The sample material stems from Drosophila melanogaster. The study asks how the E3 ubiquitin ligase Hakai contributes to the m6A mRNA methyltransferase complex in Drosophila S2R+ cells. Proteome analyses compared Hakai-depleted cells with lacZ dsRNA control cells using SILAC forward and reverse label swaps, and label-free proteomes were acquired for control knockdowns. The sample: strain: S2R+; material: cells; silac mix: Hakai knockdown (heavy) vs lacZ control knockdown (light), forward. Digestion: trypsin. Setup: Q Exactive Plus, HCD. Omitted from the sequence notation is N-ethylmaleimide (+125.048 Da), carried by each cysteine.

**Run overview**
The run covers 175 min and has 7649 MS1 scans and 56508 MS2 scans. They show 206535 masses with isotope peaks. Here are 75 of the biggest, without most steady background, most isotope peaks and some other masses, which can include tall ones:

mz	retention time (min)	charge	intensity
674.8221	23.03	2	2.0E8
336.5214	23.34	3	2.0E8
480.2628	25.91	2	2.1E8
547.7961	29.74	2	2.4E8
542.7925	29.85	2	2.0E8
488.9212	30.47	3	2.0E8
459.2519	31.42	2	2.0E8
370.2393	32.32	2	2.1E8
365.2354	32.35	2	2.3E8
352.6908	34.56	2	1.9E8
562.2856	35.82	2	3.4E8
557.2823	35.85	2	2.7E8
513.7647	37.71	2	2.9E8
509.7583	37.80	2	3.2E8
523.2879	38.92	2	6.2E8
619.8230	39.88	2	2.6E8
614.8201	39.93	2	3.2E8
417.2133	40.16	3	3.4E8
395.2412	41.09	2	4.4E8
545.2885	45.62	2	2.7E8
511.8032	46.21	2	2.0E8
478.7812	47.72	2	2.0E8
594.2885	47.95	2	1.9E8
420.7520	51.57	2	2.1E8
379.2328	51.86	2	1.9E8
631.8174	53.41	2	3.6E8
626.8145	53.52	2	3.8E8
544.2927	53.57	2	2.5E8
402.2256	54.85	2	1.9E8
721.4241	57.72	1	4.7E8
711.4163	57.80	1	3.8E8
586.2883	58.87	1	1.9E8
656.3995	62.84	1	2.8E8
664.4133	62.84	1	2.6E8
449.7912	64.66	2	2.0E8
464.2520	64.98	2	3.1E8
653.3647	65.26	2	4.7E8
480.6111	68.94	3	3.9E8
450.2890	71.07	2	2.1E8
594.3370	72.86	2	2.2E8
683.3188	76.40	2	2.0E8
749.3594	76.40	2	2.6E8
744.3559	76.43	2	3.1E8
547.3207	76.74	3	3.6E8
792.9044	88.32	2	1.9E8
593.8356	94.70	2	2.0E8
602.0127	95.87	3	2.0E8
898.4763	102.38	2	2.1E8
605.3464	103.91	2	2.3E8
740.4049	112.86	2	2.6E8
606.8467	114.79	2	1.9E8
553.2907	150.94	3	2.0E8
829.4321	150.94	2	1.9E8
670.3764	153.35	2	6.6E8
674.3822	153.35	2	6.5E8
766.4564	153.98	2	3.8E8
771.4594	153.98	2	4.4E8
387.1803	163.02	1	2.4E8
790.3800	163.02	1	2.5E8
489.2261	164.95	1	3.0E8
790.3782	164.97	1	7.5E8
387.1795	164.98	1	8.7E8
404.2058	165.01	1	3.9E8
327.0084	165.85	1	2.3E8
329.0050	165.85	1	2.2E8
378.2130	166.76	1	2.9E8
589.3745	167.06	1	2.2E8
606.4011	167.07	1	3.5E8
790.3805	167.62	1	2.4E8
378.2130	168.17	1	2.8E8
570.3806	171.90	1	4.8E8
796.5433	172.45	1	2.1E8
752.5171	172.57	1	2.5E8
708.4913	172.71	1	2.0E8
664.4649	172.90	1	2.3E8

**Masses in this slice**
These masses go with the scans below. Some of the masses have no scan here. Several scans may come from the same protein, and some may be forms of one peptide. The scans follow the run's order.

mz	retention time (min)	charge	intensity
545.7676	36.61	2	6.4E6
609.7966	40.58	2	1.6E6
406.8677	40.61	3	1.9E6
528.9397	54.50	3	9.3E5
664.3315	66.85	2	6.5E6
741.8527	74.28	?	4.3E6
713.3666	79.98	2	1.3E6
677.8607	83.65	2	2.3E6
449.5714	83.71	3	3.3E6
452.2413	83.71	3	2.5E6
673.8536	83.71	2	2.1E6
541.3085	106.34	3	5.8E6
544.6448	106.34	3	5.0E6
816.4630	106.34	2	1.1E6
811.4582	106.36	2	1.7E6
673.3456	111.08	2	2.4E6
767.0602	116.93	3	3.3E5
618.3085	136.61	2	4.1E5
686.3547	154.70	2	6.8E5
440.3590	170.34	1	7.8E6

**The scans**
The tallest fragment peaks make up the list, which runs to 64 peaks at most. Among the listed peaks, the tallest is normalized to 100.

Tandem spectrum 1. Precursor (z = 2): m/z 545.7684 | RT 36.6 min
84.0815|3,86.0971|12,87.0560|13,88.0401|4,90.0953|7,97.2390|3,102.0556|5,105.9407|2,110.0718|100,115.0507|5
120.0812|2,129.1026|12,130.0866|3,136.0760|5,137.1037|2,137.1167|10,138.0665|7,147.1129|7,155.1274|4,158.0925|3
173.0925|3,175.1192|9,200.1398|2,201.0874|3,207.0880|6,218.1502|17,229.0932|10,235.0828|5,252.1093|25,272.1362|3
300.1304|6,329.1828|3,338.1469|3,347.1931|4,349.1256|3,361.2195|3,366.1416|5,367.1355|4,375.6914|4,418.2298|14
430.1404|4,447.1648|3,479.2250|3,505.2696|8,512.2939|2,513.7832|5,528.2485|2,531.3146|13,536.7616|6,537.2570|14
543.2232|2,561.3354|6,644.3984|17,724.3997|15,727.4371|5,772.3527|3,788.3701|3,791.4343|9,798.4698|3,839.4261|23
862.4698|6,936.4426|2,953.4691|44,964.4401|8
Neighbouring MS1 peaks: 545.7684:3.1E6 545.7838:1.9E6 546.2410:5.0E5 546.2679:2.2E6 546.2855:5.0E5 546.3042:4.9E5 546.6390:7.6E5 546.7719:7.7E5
Putative peptide: HNDYSLSVR
Probability: 0.99
Source protein: Tyrosine-protein kinase Src42A (Src42A, Q9V9J3)
Fragment matches: [(86.0971, "immonium L/I"), (87.0560, "immonium N"), (88.0401, "immonium D"), (110.0718, "immonium H"), (136.0760, "immonium Y"), (158.0925, "y_1-NH3"), (175.1192, "y_1"), (235.0828, "b_2-NH3"), (252.1093, "b_2"), (349.1256, "b_3-H2O"), (361.2195, "y_3"), (367.1355, "b_3"), (536.7616, "prec-H2O^2"), (537.2570, "prec-NH3^2"), (561.3354, "y_5"), (724.3997, "y_6"), (839.4261, "y_7"), (936.4426, "y_8-NH3"), (953.4691, "y_8")]
Probable co-eluting peptide: GGNAM[Oxidation]IIAEAK (2+, m/z 545.78): b_2 115.0507, y_1 147.1129, y_2 218.1502, b_3 229.0932, b_4 300.1304, y_3 347.1931, y_4 418.2298, b_5 447.1648, y_5 531.3146, y_6 644.3984, y_7 791.4343, y_8 862.4698

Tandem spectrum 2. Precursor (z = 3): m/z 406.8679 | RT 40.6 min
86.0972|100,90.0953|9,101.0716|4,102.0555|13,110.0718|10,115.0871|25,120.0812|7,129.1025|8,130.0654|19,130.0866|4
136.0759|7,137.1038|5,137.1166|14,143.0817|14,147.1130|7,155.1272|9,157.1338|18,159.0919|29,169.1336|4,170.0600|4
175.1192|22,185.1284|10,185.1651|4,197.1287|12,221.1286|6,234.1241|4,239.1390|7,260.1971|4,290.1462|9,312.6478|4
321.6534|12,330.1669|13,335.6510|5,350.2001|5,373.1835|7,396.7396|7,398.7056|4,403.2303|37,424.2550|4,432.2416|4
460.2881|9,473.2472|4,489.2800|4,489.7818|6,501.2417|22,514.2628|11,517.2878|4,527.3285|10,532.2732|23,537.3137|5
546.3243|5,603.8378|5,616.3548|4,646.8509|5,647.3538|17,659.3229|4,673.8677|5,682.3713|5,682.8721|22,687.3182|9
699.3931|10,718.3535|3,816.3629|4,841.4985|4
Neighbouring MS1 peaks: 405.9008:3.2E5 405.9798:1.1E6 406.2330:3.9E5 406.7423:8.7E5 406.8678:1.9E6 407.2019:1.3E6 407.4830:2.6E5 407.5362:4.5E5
Putative peptide: TRDQWEIDR
Probability: 0.99
Source protein: Tyrosine-protein kinase Src42A (Src42A, Q9V9J3)
Fragment matches: [(86.0972, "immonium L/I"), (101.0716, "immonium Q"), (102.0555, "immonium E"), (159.0919, "immonium W"), (175.1192, "y_1"), (290.1462, "y_2"), (335.6510, "b_5-NH3^2"), (373.1835, "b_3"), (403.2303, "y_3"), (473.2472, "a_4"), (501.2417, "b_4"), (514.2628, "y_4-H2O"), (532.2732, "y_4"), (659.3229, "a_5"), (687.3182, "b_5"), (718.3535, "y_5"), (816.3629, "b_6")]

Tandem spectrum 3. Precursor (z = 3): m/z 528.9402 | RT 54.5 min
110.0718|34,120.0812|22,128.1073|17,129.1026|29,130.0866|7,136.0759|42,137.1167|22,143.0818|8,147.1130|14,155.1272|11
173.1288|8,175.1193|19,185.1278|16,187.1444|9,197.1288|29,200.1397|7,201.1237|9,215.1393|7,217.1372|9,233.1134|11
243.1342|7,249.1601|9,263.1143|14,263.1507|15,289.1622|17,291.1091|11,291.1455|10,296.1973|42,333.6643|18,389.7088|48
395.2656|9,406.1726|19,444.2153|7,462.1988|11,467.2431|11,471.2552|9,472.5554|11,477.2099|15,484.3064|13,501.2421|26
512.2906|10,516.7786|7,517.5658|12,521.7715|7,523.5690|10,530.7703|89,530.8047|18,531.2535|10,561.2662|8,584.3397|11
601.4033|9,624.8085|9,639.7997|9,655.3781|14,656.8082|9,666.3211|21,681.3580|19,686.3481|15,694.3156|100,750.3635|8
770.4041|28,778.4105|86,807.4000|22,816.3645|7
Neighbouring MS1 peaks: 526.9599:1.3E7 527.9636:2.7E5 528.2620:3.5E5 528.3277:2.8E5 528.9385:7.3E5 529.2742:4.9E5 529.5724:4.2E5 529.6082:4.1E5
Putative peptide: TRSEGYIPSNYVAK
Probability: 0.90
Source protein: Tyrosine-protein kinase Src42A (Src42A, Q9V9J3)
Fragment matches: [(129.1026, "y_1-H2O"), (130.0866, "y_1-NH3"), (136.0759, "immonium Y"), (147.1130, "y_1"), (200.1397, "y_2-H2O"), (201.1237, "y_2-NH3"), (389.7088, "y_7^2"), (444.2153, "b_8-NH3^2"), (462.1988, "internal-PSNY"), (531.2535, "b_5"), (561.2662, "internal-PSNYV"), (666.3211, "a_6"), (681.3580, "y_6"), (694.3156, "b_6"), (778.4105, "y_7"), (807.4000, "b_7")]

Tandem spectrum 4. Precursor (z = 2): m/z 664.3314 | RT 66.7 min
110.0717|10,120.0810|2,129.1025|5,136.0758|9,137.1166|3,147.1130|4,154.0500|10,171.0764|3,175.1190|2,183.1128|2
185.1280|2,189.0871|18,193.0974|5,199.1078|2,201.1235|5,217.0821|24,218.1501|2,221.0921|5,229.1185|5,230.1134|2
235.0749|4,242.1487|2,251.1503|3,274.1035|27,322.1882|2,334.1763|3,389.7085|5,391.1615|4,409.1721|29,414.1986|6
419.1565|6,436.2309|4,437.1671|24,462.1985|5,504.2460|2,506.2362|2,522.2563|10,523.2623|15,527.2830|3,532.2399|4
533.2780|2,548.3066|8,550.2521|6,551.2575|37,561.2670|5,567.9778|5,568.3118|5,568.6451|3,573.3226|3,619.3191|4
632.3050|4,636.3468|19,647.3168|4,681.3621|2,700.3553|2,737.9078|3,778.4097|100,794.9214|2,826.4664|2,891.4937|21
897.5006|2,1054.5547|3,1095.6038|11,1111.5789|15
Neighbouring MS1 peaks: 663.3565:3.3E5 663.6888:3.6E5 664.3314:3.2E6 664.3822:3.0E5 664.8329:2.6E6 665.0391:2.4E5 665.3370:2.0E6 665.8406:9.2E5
Compared with scan 3, this peptide measures about 257.15 Da lighter. Shared peaks include that scan's y_1, y_6, y_7 and y_7^2. Shifted by that mass: that scan's b_5 to 274.1035 (b_3 here), b_6 to 437.1671 (b_4 here), b_7 to 550.2521 (b_5 here).
Putative peptide: SEGYIPSNYVAK
Probability: 0.99
Source protein: Tyrosine-protein kinase Src42A (Src42A, Q9V9J3)
Fragment matches: [(129.1025, "y_1-H2O"), (136.0758, "immonium Y"), (147.1130, "y_1"), (189.0871, "a_2"), (193.0974, "internal-GY-CO"), (201.1235, "y_2-NH3"), (217.0821, "b_2"), (218.1501, "y_2"), (221.0921, "internal-GY"), (274.1035, "b_3"), (334.1763, "internal-GYI"), (389.7085, "y_7^2"), (409.1721, "a_4"), (419.1565, "b_4-H2O"), (437.1671, "b_4"), (462.1985, "internal-PSNY"), (522.2563, "a_5"), (532.2399, "b_5-H2O"), (550.2521, "b_5"), (561.2670, "internal-PSNYV"), (632.3050, "internal-PSNYVA"), (681.3621, "y_6"), (778.4097, "y_7"), (891.4937, "y_8"), (1054.5547, "y_9"), (1111.5789, "y_10")]

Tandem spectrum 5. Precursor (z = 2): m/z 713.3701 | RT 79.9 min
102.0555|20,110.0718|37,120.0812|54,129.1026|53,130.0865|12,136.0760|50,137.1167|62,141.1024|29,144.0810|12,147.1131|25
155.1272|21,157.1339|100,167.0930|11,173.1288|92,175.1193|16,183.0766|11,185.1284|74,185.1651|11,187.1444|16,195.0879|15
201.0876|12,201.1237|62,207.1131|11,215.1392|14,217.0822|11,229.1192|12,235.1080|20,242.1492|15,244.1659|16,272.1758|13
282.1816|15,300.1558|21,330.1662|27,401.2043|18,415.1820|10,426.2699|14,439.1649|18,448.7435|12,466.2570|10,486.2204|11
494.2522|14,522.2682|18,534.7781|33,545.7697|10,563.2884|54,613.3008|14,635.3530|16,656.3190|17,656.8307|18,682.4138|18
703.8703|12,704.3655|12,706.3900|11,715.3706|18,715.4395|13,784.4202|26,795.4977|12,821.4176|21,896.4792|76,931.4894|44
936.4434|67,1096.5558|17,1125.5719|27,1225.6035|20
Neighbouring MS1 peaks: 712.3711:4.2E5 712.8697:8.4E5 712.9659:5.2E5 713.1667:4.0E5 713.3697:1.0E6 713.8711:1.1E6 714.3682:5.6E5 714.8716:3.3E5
Putative peptide: SIEAEPWYFRK
Probability: 0.45
Source protein: Tyrosine-protein kinase Src42A (Src42A, Q9V9J3), if the peptide is right
Fragment matches: [(102.0555, "immonium E"), (120.0812, "immonium F"), (129.1026, "y_1-H2O"), (130.0865, "y_1-NH3"), (136.0760, "immonium Y"), (147.1131, "y_1"), (173.1288, "a_2"), (201.1237, "b_2"), (330.1662, "b_3"), (401.2043, "b_4"), (448.7435, "y_6^2"), (613.3008, "y_9^2"), (896.4792, "y_6"), (1096.5558, "y_8"), (1225.6035, "y_9")]

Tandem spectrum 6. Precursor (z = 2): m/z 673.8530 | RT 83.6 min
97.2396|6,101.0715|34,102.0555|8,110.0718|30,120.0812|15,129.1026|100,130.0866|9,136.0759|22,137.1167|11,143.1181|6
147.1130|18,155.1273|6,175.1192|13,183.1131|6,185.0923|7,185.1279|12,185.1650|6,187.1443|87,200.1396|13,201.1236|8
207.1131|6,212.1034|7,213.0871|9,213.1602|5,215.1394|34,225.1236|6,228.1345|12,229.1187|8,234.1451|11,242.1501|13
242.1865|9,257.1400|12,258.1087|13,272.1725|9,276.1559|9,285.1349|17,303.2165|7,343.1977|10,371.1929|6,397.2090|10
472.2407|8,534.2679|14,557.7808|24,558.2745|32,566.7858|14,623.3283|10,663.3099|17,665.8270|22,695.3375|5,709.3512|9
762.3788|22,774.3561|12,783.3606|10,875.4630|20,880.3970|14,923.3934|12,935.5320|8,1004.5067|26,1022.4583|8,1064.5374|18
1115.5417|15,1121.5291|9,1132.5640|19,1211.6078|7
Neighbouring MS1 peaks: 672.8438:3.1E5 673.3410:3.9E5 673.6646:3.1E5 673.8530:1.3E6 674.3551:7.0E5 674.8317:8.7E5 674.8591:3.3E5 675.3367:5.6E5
Putative peptide: TLQELVEHYSK
Probability: 0.99
Source protein: Tyrosine-protein kinase Src42A (Src42A, Q9V9J3)
Fragment matches: [(101.0715, "immonium Q"), (102.0555, "immonium E"), (110.0718, "immonium H"), (129.1026, "y_1-H2O"), (130.0866, "y_1-NH3"), (136.0759, "immonium Y"), (147.1130, "y_1"), (185.1650, "internal-LV-CO"), (187.1443, "a_2"), (201.1236, "internal-VE-CO"), (213.1602, "internal-LV"), (215.1394, "b_2"), (229.1187, "internal-VE"), (234.1451, "y_2"), (242.1501, "internal-LQ"), (258.1087, "internal-QE"), (343.1977, "b_3"), (371.1929, "internal-LQE"), (397.2090, "y_3"), (472.2407, "b_4"), (534.2679, "y_4"), (557.7808, "y_9-H2O^2"), (558.2745, "y_9-NH3^2"), (566.7858, "y_9^2"), (623.3283, "y_10^2"), (663.3099, "y_5"), (762.3788, "y_6"), (875.4630, "y_7"), (1004.5067, "y_8"), (1115.5417, "y_9-NH3"), (1132.5640, "y_9")]

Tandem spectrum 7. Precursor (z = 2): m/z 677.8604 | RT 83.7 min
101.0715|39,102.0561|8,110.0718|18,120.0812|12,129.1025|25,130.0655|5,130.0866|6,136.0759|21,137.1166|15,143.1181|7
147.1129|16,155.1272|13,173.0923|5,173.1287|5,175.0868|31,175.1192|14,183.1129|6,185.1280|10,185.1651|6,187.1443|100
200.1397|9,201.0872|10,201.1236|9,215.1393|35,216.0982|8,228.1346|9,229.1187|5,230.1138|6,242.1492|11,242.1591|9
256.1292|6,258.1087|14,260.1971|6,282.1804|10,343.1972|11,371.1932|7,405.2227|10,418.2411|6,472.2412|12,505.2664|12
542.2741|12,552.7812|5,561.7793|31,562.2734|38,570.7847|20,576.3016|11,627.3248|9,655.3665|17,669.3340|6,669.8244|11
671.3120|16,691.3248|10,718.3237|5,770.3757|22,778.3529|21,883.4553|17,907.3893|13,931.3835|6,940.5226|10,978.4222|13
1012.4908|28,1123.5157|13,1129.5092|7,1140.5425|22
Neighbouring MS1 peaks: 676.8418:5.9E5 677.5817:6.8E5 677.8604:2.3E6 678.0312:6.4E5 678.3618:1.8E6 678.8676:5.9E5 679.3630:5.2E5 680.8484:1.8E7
Against scan 6, the neutral mass is about 8.01 Da heavier. Recurring here: scan 6's b_2, b_3 and b_4. Moved by the same mass, divided by the ion's charge: that scan's y_1 to 155.1272, y_2 to 242.1591, y_3 to 405.2227, y_4 to 542.2741, y_9^2 to 570.7847.
Putative peptide: TLQELVEHYSK[Label:13C(6)15N(2)]
Probability: 0.99
Source protein: Tyrosine-protein kinase Src42A (Src42A, Q9V9J3)
Fragment matches: [(101.0715, "immonium Q"), (102.0561, "immonium E"), (110.0718, "immonium H"), (136.0759, "immonium Y"), (137.1166, "y_1-H2O"), (155.1272, "y_1"), (187.1443, "a_2"), (215.1393, "b_2"), (242.1591, "y_2"), (343.1972, "b_3"), (371.1932, "internal-LQE"), (405.2227, "y_3"), (472.2412, "b_4"), (542.2741, "y_4"), (561.7793, "y_9-H2O^2"), (562.2734, "y_9-NH3^2"), (570.7847, "y_9^2"), (627.3248, "y_10^2"), (669.3340, "prec-NH3^2")]

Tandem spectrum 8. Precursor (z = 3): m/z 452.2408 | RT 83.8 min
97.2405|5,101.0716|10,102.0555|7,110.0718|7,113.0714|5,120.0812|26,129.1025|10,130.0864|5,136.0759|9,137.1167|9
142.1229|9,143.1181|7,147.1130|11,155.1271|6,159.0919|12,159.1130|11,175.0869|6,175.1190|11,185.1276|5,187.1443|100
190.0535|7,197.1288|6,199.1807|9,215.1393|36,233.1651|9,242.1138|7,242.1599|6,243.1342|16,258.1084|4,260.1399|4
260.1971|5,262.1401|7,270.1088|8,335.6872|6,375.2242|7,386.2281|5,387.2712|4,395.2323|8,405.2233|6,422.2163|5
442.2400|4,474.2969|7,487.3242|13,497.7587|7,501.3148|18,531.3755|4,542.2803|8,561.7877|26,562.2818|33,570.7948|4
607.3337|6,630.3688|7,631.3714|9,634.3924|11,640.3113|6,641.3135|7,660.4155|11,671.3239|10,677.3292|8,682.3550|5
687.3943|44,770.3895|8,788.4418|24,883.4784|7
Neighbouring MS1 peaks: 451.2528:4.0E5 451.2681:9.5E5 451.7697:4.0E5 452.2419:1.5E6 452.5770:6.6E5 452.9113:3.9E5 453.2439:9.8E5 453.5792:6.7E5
Same neutral mass as scan 7, at another charge and at about the same time. Recurring here: scan 7's b_2, y_1, y_2, y_3, y_4 and y_9^2.
Putative peptide: TLQELVEHYSK[Label:13C(6)15N(2)]
Probability: 0.99
Source protein: Tyrosine-protein kinase Src42A (Src42A, Q9V9J3)
Fragment matches: [(101.0716, "immonium Q"), (102.0555, "immonium E"), (110.0718, "immonium H"), (113.0714, "y_2-NH3^2"), (136.0759, "immonium Y"), (137.1167, "y_1-H2O"), (155.1271, "y_1"), (187.1443, "a_2"), (197.1288, "b_2-H2O"), (215.1393, "b_2"), (242.1599, "y_2"), (405.2233, "y_3"), (442.2400, "y_7^2"), (497.7587, "y_8-H2O^2"), (542.2803, "y_4"), (561.7877, "y_9-H2O^2"), (562.2818, "y_9-NH3^2"), (570.7948, "y_9^2"), (671.3239, "y_5"), (770.3895, "y_6"), (883.4784, "y_7")]

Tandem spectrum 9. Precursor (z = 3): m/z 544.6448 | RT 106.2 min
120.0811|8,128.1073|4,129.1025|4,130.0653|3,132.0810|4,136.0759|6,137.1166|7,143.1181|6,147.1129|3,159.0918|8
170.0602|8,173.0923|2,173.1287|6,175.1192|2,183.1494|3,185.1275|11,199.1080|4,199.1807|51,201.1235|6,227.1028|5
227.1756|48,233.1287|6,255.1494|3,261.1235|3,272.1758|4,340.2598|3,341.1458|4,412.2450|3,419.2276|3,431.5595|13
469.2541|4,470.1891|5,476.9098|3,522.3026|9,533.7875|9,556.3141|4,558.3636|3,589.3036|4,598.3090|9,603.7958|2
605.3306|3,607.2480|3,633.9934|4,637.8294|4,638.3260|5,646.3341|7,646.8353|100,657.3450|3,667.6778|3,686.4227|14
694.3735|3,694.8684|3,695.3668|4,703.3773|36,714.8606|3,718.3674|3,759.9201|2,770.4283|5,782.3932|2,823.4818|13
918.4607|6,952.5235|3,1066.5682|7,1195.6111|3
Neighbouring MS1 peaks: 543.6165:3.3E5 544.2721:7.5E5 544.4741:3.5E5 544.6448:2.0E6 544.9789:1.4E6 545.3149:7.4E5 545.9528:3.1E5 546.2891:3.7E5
Putative peptide: LLLPENEHGAFLIR[Label:13C(6)15N(4)]
Probability: 0.99
Source protein: Tyrosine-protein kinase Src42A (Src42A, Q9V9J3)
Fragment matches: [(120.0811, "immonium F"), (185.1275, "y_1"), (199.1080, "internal-PE-CO"), (199.1807, "a_2"), (227.1028, "internal-PE"), (227.1756, "b_2"), (340.2598, "b_3"), (341.1458, "internal-PEN"), (412.2450, "y_7^2"), (431.5595, "y_11^3"), (469.2541, "y_12^3"), (470.1891, "internal-PENE"), (533.7875, "y_9^2"), (558.3636, "y_4"), (589.3036, "y_10-H2O^2"), (598.3090, "y_10^2"), (607.2480, "internal-PENEH"), (637.8294, "y_11-H2O^2"), (638.3260, "y_11-NH3^2"), (646.8353, "y_11^2"), (686.4227, "y_6"), (694.3735, "y_12-H2O^2"), (694.8684, "y_12-NH3^2"), (695.3668, "y_12-NH3^2+i"), (703.3773, "y_12^2"), (759.9201, "y_13^2"), (823.4818, "y_7"), (952.5235, "y_8"), (1066.5682, "y_9"), (1195.6111, "y_10")]

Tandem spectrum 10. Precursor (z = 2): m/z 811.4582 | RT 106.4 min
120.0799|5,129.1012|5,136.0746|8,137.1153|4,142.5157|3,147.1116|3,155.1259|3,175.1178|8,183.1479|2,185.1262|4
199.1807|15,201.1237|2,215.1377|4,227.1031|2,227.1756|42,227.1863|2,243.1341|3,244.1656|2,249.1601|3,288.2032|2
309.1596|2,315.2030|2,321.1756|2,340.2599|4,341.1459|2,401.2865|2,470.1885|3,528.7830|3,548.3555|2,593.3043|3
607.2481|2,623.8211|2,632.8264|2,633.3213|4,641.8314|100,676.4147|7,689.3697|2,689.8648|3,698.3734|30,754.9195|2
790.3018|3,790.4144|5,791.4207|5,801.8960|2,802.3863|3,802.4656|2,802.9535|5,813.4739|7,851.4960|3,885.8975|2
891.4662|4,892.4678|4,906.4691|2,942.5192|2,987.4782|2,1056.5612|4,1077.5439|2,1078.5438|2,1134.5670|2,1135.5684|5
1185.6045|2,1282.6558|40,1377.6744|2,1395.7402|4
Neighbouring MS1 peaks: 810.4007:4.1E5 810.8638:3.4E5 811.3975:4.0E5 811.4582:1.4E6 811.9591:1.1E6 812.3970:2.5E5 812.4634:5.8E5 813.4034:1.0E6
Compared with scan 9, the neutral mass is about 10.01 Da lighter. Shared peaks include scan 9's b_2 and b_3. Shifted by that mass: that scan's y_1 to 175.1178, y_4 to 548.3555, y_6 to 676.4147, y_7 to 813.4739, y_8 to 942.5192.
Putative peptide: LLLPENEHGAFLIR
Probability: 0.99
Source protein: Tyrosine-protein kinase Src42A (Src42A, Q9V9J3)
Fragment matches: [(120.0799, "immonium F"), (175.1178, "y_1"), (199.1807, "a_2"), (227.1031, "internal-PE"), (227.1756, "b_2"), (288.2032, "y_2"), (340.2599, "b_3"), (341.1459, "internal-PEN"), (401.2865, "y_3"), (470.1885, "internal-PENE"), (528.7830, "y_9^2"), (548.3555, "y_4"), (593.3043, "y_10^2"), (607.2481, "internal-PENEH"), (632.8264, "y_11-H2O^2"), (633.3213, "y_11-NH3^2"), (641.8314, "y_11^2"), (676.4147, "y_6"), (689.3697, "y_12-H2O^2"), (689.8648, "y_12-NH3^2"), (698.3734, "y_12^2"), (754.9195, "y_13^2"), (813.4739, "y_7"), (942.5192, "y_8"), (1056.5612, "y_9"), (1185.6045, "y_10"), (1282.6558, "y_11"), (1395.7402, "y_12")]

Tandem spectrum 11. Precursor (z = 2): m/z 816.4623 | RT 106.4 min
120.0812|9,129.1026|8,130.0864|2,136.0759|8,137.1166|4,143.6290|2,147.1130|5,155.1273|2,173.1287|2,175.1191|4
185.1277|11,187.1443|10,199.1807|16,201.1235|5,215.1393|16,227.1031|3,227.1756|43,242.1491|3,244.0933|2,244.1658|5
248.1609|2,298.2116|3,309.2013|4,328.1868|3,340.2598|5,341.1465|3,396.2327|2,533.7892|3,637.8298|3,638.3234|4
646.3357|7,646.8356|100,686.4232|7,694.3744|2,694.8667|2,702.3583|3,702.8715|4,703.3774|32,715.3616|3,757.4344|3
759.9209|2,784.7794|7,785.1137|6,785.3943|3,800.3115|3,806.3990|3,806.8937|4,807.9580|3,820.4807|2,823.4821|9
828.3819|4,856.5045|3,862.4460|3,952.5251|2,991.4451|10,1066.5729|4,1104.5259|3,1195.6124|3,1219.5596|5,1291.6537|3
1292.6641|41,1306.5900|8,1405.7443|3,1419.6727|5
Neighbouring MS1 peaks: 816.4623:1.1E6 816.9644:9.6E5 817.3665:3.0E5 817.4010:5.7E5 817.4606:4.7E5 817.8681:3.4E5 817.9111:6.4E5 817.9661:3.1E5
Same neutral mass as scan 9, at another charge and at about the same time. Shared peaks include that scan's y_7, y_8, y_9, y_9^2, y_10, y_11^2, y_12^2 and y_13^2.
Putative peptide: LLLPENEHGAFLIR[Label:13C(6)15N(4)]
Probability: 0.99
Source protein: Tyrosine-protein kinase Src42A (Src42A, Q9V9J3)
Fragment matches: [(120.0812, "immonium F"), (185.1277, "y_1"), (199.1807, "a_2"), (227.1031, "internal-PE"), (227.1756, "b_2"), (244.0933, "internal-EN"), (298.2116, "y_2"), (340.2598, "b_3"), (341.1465, "internal-PEN"), (533.7892, "y_9^2"), (637.8298, "y_11-H2O^2"), (638.3234, "y_11-NH3^2"), (646.8356, "y_11^2"), (686.4232, "y_6"), (694.3744, "y_12-H2O^2"), (694.8667, "y_12-NH3^2"), (703.3774, "y_12^2"), (759.9209, "y_13^2"), (823.4821, "y_7"), (952.5251, "y_8"), (1066.5729, "y_9"), (1195.6124, "y_10"), (1292.6641, "y_11"), (1405.7443, "y_12")]

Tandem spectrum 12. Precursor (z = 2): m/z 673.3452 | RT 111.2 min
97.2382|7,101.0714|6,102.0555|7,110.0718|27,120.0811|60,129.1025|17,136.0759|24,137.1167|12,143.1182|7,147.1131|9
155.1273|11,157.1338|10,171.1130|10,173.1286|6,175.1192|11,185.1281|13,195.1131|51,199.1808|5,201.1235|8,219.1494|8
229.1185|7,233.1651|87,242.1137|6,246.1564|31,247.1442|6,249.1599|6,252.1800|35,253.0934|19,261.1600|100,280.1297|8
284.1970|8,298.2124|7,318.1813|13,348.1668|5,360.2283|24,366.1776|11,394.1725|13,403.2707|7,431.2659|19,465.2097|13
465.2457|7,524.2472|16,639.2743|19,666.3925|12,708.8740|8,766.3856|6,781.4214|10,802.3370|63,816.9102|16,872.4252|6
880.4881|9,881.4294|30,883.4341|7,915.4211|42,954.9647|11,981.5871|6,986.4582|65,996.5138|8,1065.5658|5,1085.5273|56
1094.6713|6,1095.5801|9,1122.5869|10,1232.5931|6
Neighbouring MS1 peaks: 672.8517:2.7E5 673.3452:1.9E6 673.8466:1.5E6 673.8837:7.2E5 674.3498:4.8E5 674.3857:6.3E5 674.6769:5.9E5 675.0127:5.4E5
Putative peptide: IFVALYDYDAR
Probability: 0.99
Source protein: Tyrosine-protein kinase Src42A (Src42A, Q9V9J3)
Fragment matches: [(120.0811, "immonium F"), (136.0759, "immonium Y"), (143.1182, "internal-VA-CO"), (157.1338, "internal-AL-CO"), (171.1130, "internal-VA"), (175.1192, "y_1"), (185.1281, "internal-AL"), (219.1494, "internal-FV-CO"), (233.1651, "a_2"), (246.1564, "y_2"), (247.1442, "internal-FV"), (261.1600, "b_2"), (284.1970, "internal-VAL"), (318.1813, "internal-FVA"), (360.2283, "b_3"), (403.2707, "a_4"), (431.2659, "b_4"), (524.2472, "y_4"), (639.2743, "y_5"), (802.3370, "y_6"), (915.4211, "y_7"), (986.4582, "y_8"), (1085.5273, "y_9"), (1232.5931, "y_10")]

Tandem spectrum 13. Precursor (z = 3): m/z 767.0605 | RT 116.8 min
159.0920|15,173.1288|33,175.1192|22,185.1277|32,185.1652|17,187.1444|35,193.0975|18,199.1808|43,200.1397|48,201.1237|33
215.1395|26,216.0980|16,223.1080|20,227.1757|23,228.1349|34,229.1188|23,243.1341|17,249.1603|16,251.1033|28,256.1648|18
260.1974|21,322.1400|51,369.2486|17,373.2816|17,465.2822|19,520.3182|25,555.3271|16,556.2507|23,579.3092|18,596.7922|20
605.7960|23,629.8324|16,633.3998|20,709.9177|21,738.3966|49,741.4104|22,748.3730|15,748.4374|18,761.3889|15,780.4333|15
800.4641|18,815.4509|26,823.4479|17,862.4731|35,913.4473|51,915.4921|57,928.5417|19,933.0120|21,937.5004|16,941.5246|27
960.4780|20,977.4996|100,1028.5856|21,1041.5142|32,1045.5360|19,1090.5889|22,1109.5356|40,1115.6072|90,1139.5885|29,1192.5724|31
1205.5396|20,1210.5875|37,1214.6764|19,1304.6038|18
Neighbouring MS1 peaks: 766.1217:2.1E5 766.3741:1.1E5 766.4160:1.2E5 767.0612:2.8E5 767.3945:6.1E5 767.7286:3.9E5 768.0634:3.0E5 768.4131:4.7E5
Putative peptide: K[Label:13C(6)15N(2)]GEHLEILNDTQGDWWLAR[Label:13C(6)15N(4)]
Probability: 0.99
Source protein: Tyrosine-protein kinase Src42A (Src42A, Q9V9J3)
Fragment matches: [(159.0920, "immonium W"), (185.1277, "y_1"), (256.1648, "y_2"), (369.2486, "y_3"), (555.3271, "y_4"), (579.3092, "b_10^2"), (629.8324, "b_11^2"), (741.4104, "y_5"), (761.3889, "prec-NH3^3"), (815.4509, "b_7"), (913.4473, "y_7"), (928.5417, "b_8"), (1041.5142, "y_8"), (1139.5885, "b_10-H2O")]
Probable co-eluting peptide: IITHPNFNGNTLDNDIM[Oxidation]LIK (3+, m/z 767.06): b_2 227.1757, y_2 260.1974, y_3 373.2816, b_4 465.2822, y_4 520.3182, y_5 633.3998, b_7 823.4479, y_7 862.4731, y_8 977.4996, y_9 1090.5889

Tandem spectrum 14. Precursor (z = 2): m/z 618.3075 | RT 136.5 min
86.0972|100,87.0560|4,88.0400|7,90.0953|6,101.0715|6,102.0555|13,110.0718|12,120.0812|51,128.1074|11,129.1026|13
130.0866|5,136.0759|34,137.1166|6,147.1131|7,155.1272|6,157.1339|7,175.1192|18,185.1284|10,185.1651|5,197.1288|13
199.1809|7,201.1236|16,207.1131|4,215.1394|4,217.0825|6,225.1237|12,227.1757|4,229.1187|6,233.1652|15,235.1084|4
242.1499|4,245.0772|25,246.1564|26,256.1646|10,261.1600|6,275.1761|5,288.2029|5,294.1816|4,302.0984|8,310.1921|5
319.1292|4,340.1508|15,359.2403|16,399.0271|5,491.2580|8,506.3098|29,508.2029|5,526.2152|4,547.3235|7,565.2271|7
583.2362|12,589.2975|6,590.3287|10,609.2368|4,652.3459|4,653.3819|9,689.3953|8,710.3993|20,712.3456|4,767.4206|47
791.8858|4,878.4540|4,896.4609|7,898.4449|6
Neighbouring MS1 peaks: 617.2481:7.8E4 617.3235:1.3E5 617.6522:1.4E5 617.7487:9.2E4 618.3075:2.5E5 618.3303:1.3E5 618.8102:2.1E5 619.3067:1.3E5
Putative peptide: [Gln->pyro-Glu]-QLDEGGFFIAR
Probability: 0.99
Source protein: Tyrosine-protein kinase Src42A (Src42A, Q9V9J3)
Fragment matches: [(86.0972, "immonium L/I"), (88.0400, "immonium D"), (101.0715, "immonium Q"), (102.0555, "immonium E"), (120.0812, "immonium F"), (157.1339, "internal-IA-CO"), (175.1192, "y_1"), (185.1284, "internal-IA"), (197.1288, "a_2"), (201.1236, "internal-LD-CO"), (207.1131, "b_2-H2O"), (217.0825, "internal-DE-CO"), (225.1237, "b_2"), (229.1187, "internal-LD"), (233.1652, "internal-FI-CO"), (245.0772, "internal-DE"), (246.1564, "y_2"), (261.1600, "internal-FI"), (302.0984, "internal-DEG"), (340.1508, "b_3"), (359.2403, "y_3"), (506.3098, "y_4"), (508.2029, "b_5-H2O"), (526.2152, "b_5"), (565.2271, "b_6-H2O"), (583.2362, "b_6"), (653.3819, "y_5"), (710.3993, "y_6"), (767.4206, "y_7"), (878.4540, "y_8-H2O"), (896.4609, "y_8")]

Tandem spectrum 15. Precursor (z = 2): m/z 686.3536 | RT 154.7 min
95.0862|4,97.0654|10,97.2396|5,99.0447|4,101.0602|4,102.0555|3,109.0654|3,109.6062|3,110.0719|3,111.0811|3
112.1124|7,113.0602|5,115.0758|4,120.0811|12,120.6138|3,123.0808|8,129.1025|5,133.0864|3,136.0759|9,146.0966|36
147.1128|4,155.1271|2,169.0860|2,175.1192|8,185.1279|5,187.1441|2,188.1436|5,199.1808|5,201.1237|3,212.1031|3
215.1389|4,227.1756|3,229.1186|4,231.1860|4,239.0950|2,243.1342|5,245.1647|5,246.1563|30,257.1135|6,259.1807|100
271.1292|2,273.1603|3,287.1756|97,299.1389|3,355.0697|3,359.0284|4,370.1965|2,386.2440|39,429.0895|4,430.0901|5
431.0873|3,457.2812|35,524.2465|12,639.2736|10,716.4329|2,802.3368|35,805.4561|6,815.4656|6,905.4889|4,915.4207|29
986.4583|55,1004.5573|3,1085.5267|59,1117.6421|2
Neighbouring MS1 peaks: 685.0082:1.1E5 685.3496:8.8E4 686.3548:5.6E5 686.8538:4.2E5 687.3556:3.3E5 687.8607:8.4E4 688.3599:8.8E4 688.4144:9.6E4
Compared with scan 12, this peptide measures about 26.02 Da heavier. The peaks in common include scan 12's y_1, y_2, y_4, y_5, y_6, y_7, y_8 and y_9. Shifted by that mass: scan 12's b_2 to 287.1756, b_3 to 386.2440, b_4 to 457.2812.
Putative peptide: [Delta:H(2)C(2)]-IFVALYDYDAR
Probability: 0.80
Source protein: Tyrosine-protein kinase Src42A (Src42A, Q9V9J3), if the peptide is right
Fragment matches: [(112.1124, "a_1"), (120.0811, "immonium F"), (136.0759, "immonium Y"), (175.1192, "y_1"), (185.1279, "internal-AL"), (246.1563, "y_2"), (259.1807, "a_2"), (287.1756, "b_2"), (386.2440, "b_3"), (457.2812, "b_4"), (524.2465, "y_4"), (639.2736, "y_5"), (802.3368, "y_6"), (915.4207, "y_7"), (986.4583, "y_8"), (1085.5267, "y_9")]

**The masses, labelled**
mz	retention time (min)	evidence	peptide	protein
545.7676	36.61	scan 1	HNDYSLSVR	Src42A
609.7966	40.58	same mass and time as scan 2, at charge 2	TRDQWEIDR	Src42A
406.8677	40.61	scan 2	TRDQWEIDR	Src42A
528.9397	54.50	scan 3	TRSEGYIPSNYVAK	Src42A
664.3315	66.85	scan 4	SEGYIPSNYVAK	Src42A
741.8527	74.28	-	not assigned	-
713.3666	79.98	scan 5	SIEAEPWYFRK (only a guess)	Src42A, if the peptide is right
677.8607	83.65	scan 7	TLQELVEHYSK[Label:13C(6)15N(2)]	Src42A
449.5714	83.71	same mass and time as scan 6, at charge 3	TLQELVEHYSK	Src42A
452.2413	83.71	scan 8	TLQELVEHYSK[Label:13C(6)15N(2)]	Src42A
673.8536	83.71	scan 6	TLQELVEHYSK	Src42A
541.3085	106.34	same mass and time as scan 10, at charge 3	LLLPENEHGAFLIR	Src42A
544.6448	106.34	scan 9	LLLPENEHGAFLIR[Label:13C(6)15N(4)]	Src42A
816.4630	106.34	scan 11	LLLPENEHGAFLIR[Label:13C(6)15N(4)]	Src42A
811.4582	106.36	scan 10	LLLPENEHGAFLIR	Src42A
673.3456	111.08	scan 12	IFVALYDYDAR	Src42A
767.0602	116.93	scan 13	K[Label:13C(6)15N(2)]GEHLEILNDTQGDWWLAR[Label:13C(6)15N(4)]	Src42A
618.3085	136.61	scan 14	[Gln->pyro-Glu]-QLDEGGFFIAR	Src42A
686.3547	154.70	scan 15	[Delta:H(2)C(2)]-IFVALYDYDAR (uncertain)	Src42A, if the peptide is right
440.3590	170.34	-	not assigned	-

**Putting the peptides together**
- Scans 1, 2, 3, 4, 6, 7, 8, 9, 10, 11, 12, 13 and 14: 9 peptides of Tyrosine-protein kinase Src42A (Src42A, Q9V9J3). These scans cover residues 67-77, 86-104, 108-121, 144-157, 163-171, 183-193, 199-209 and 237-245 of its 517 residues. Scans 5 and 15 may belong here too.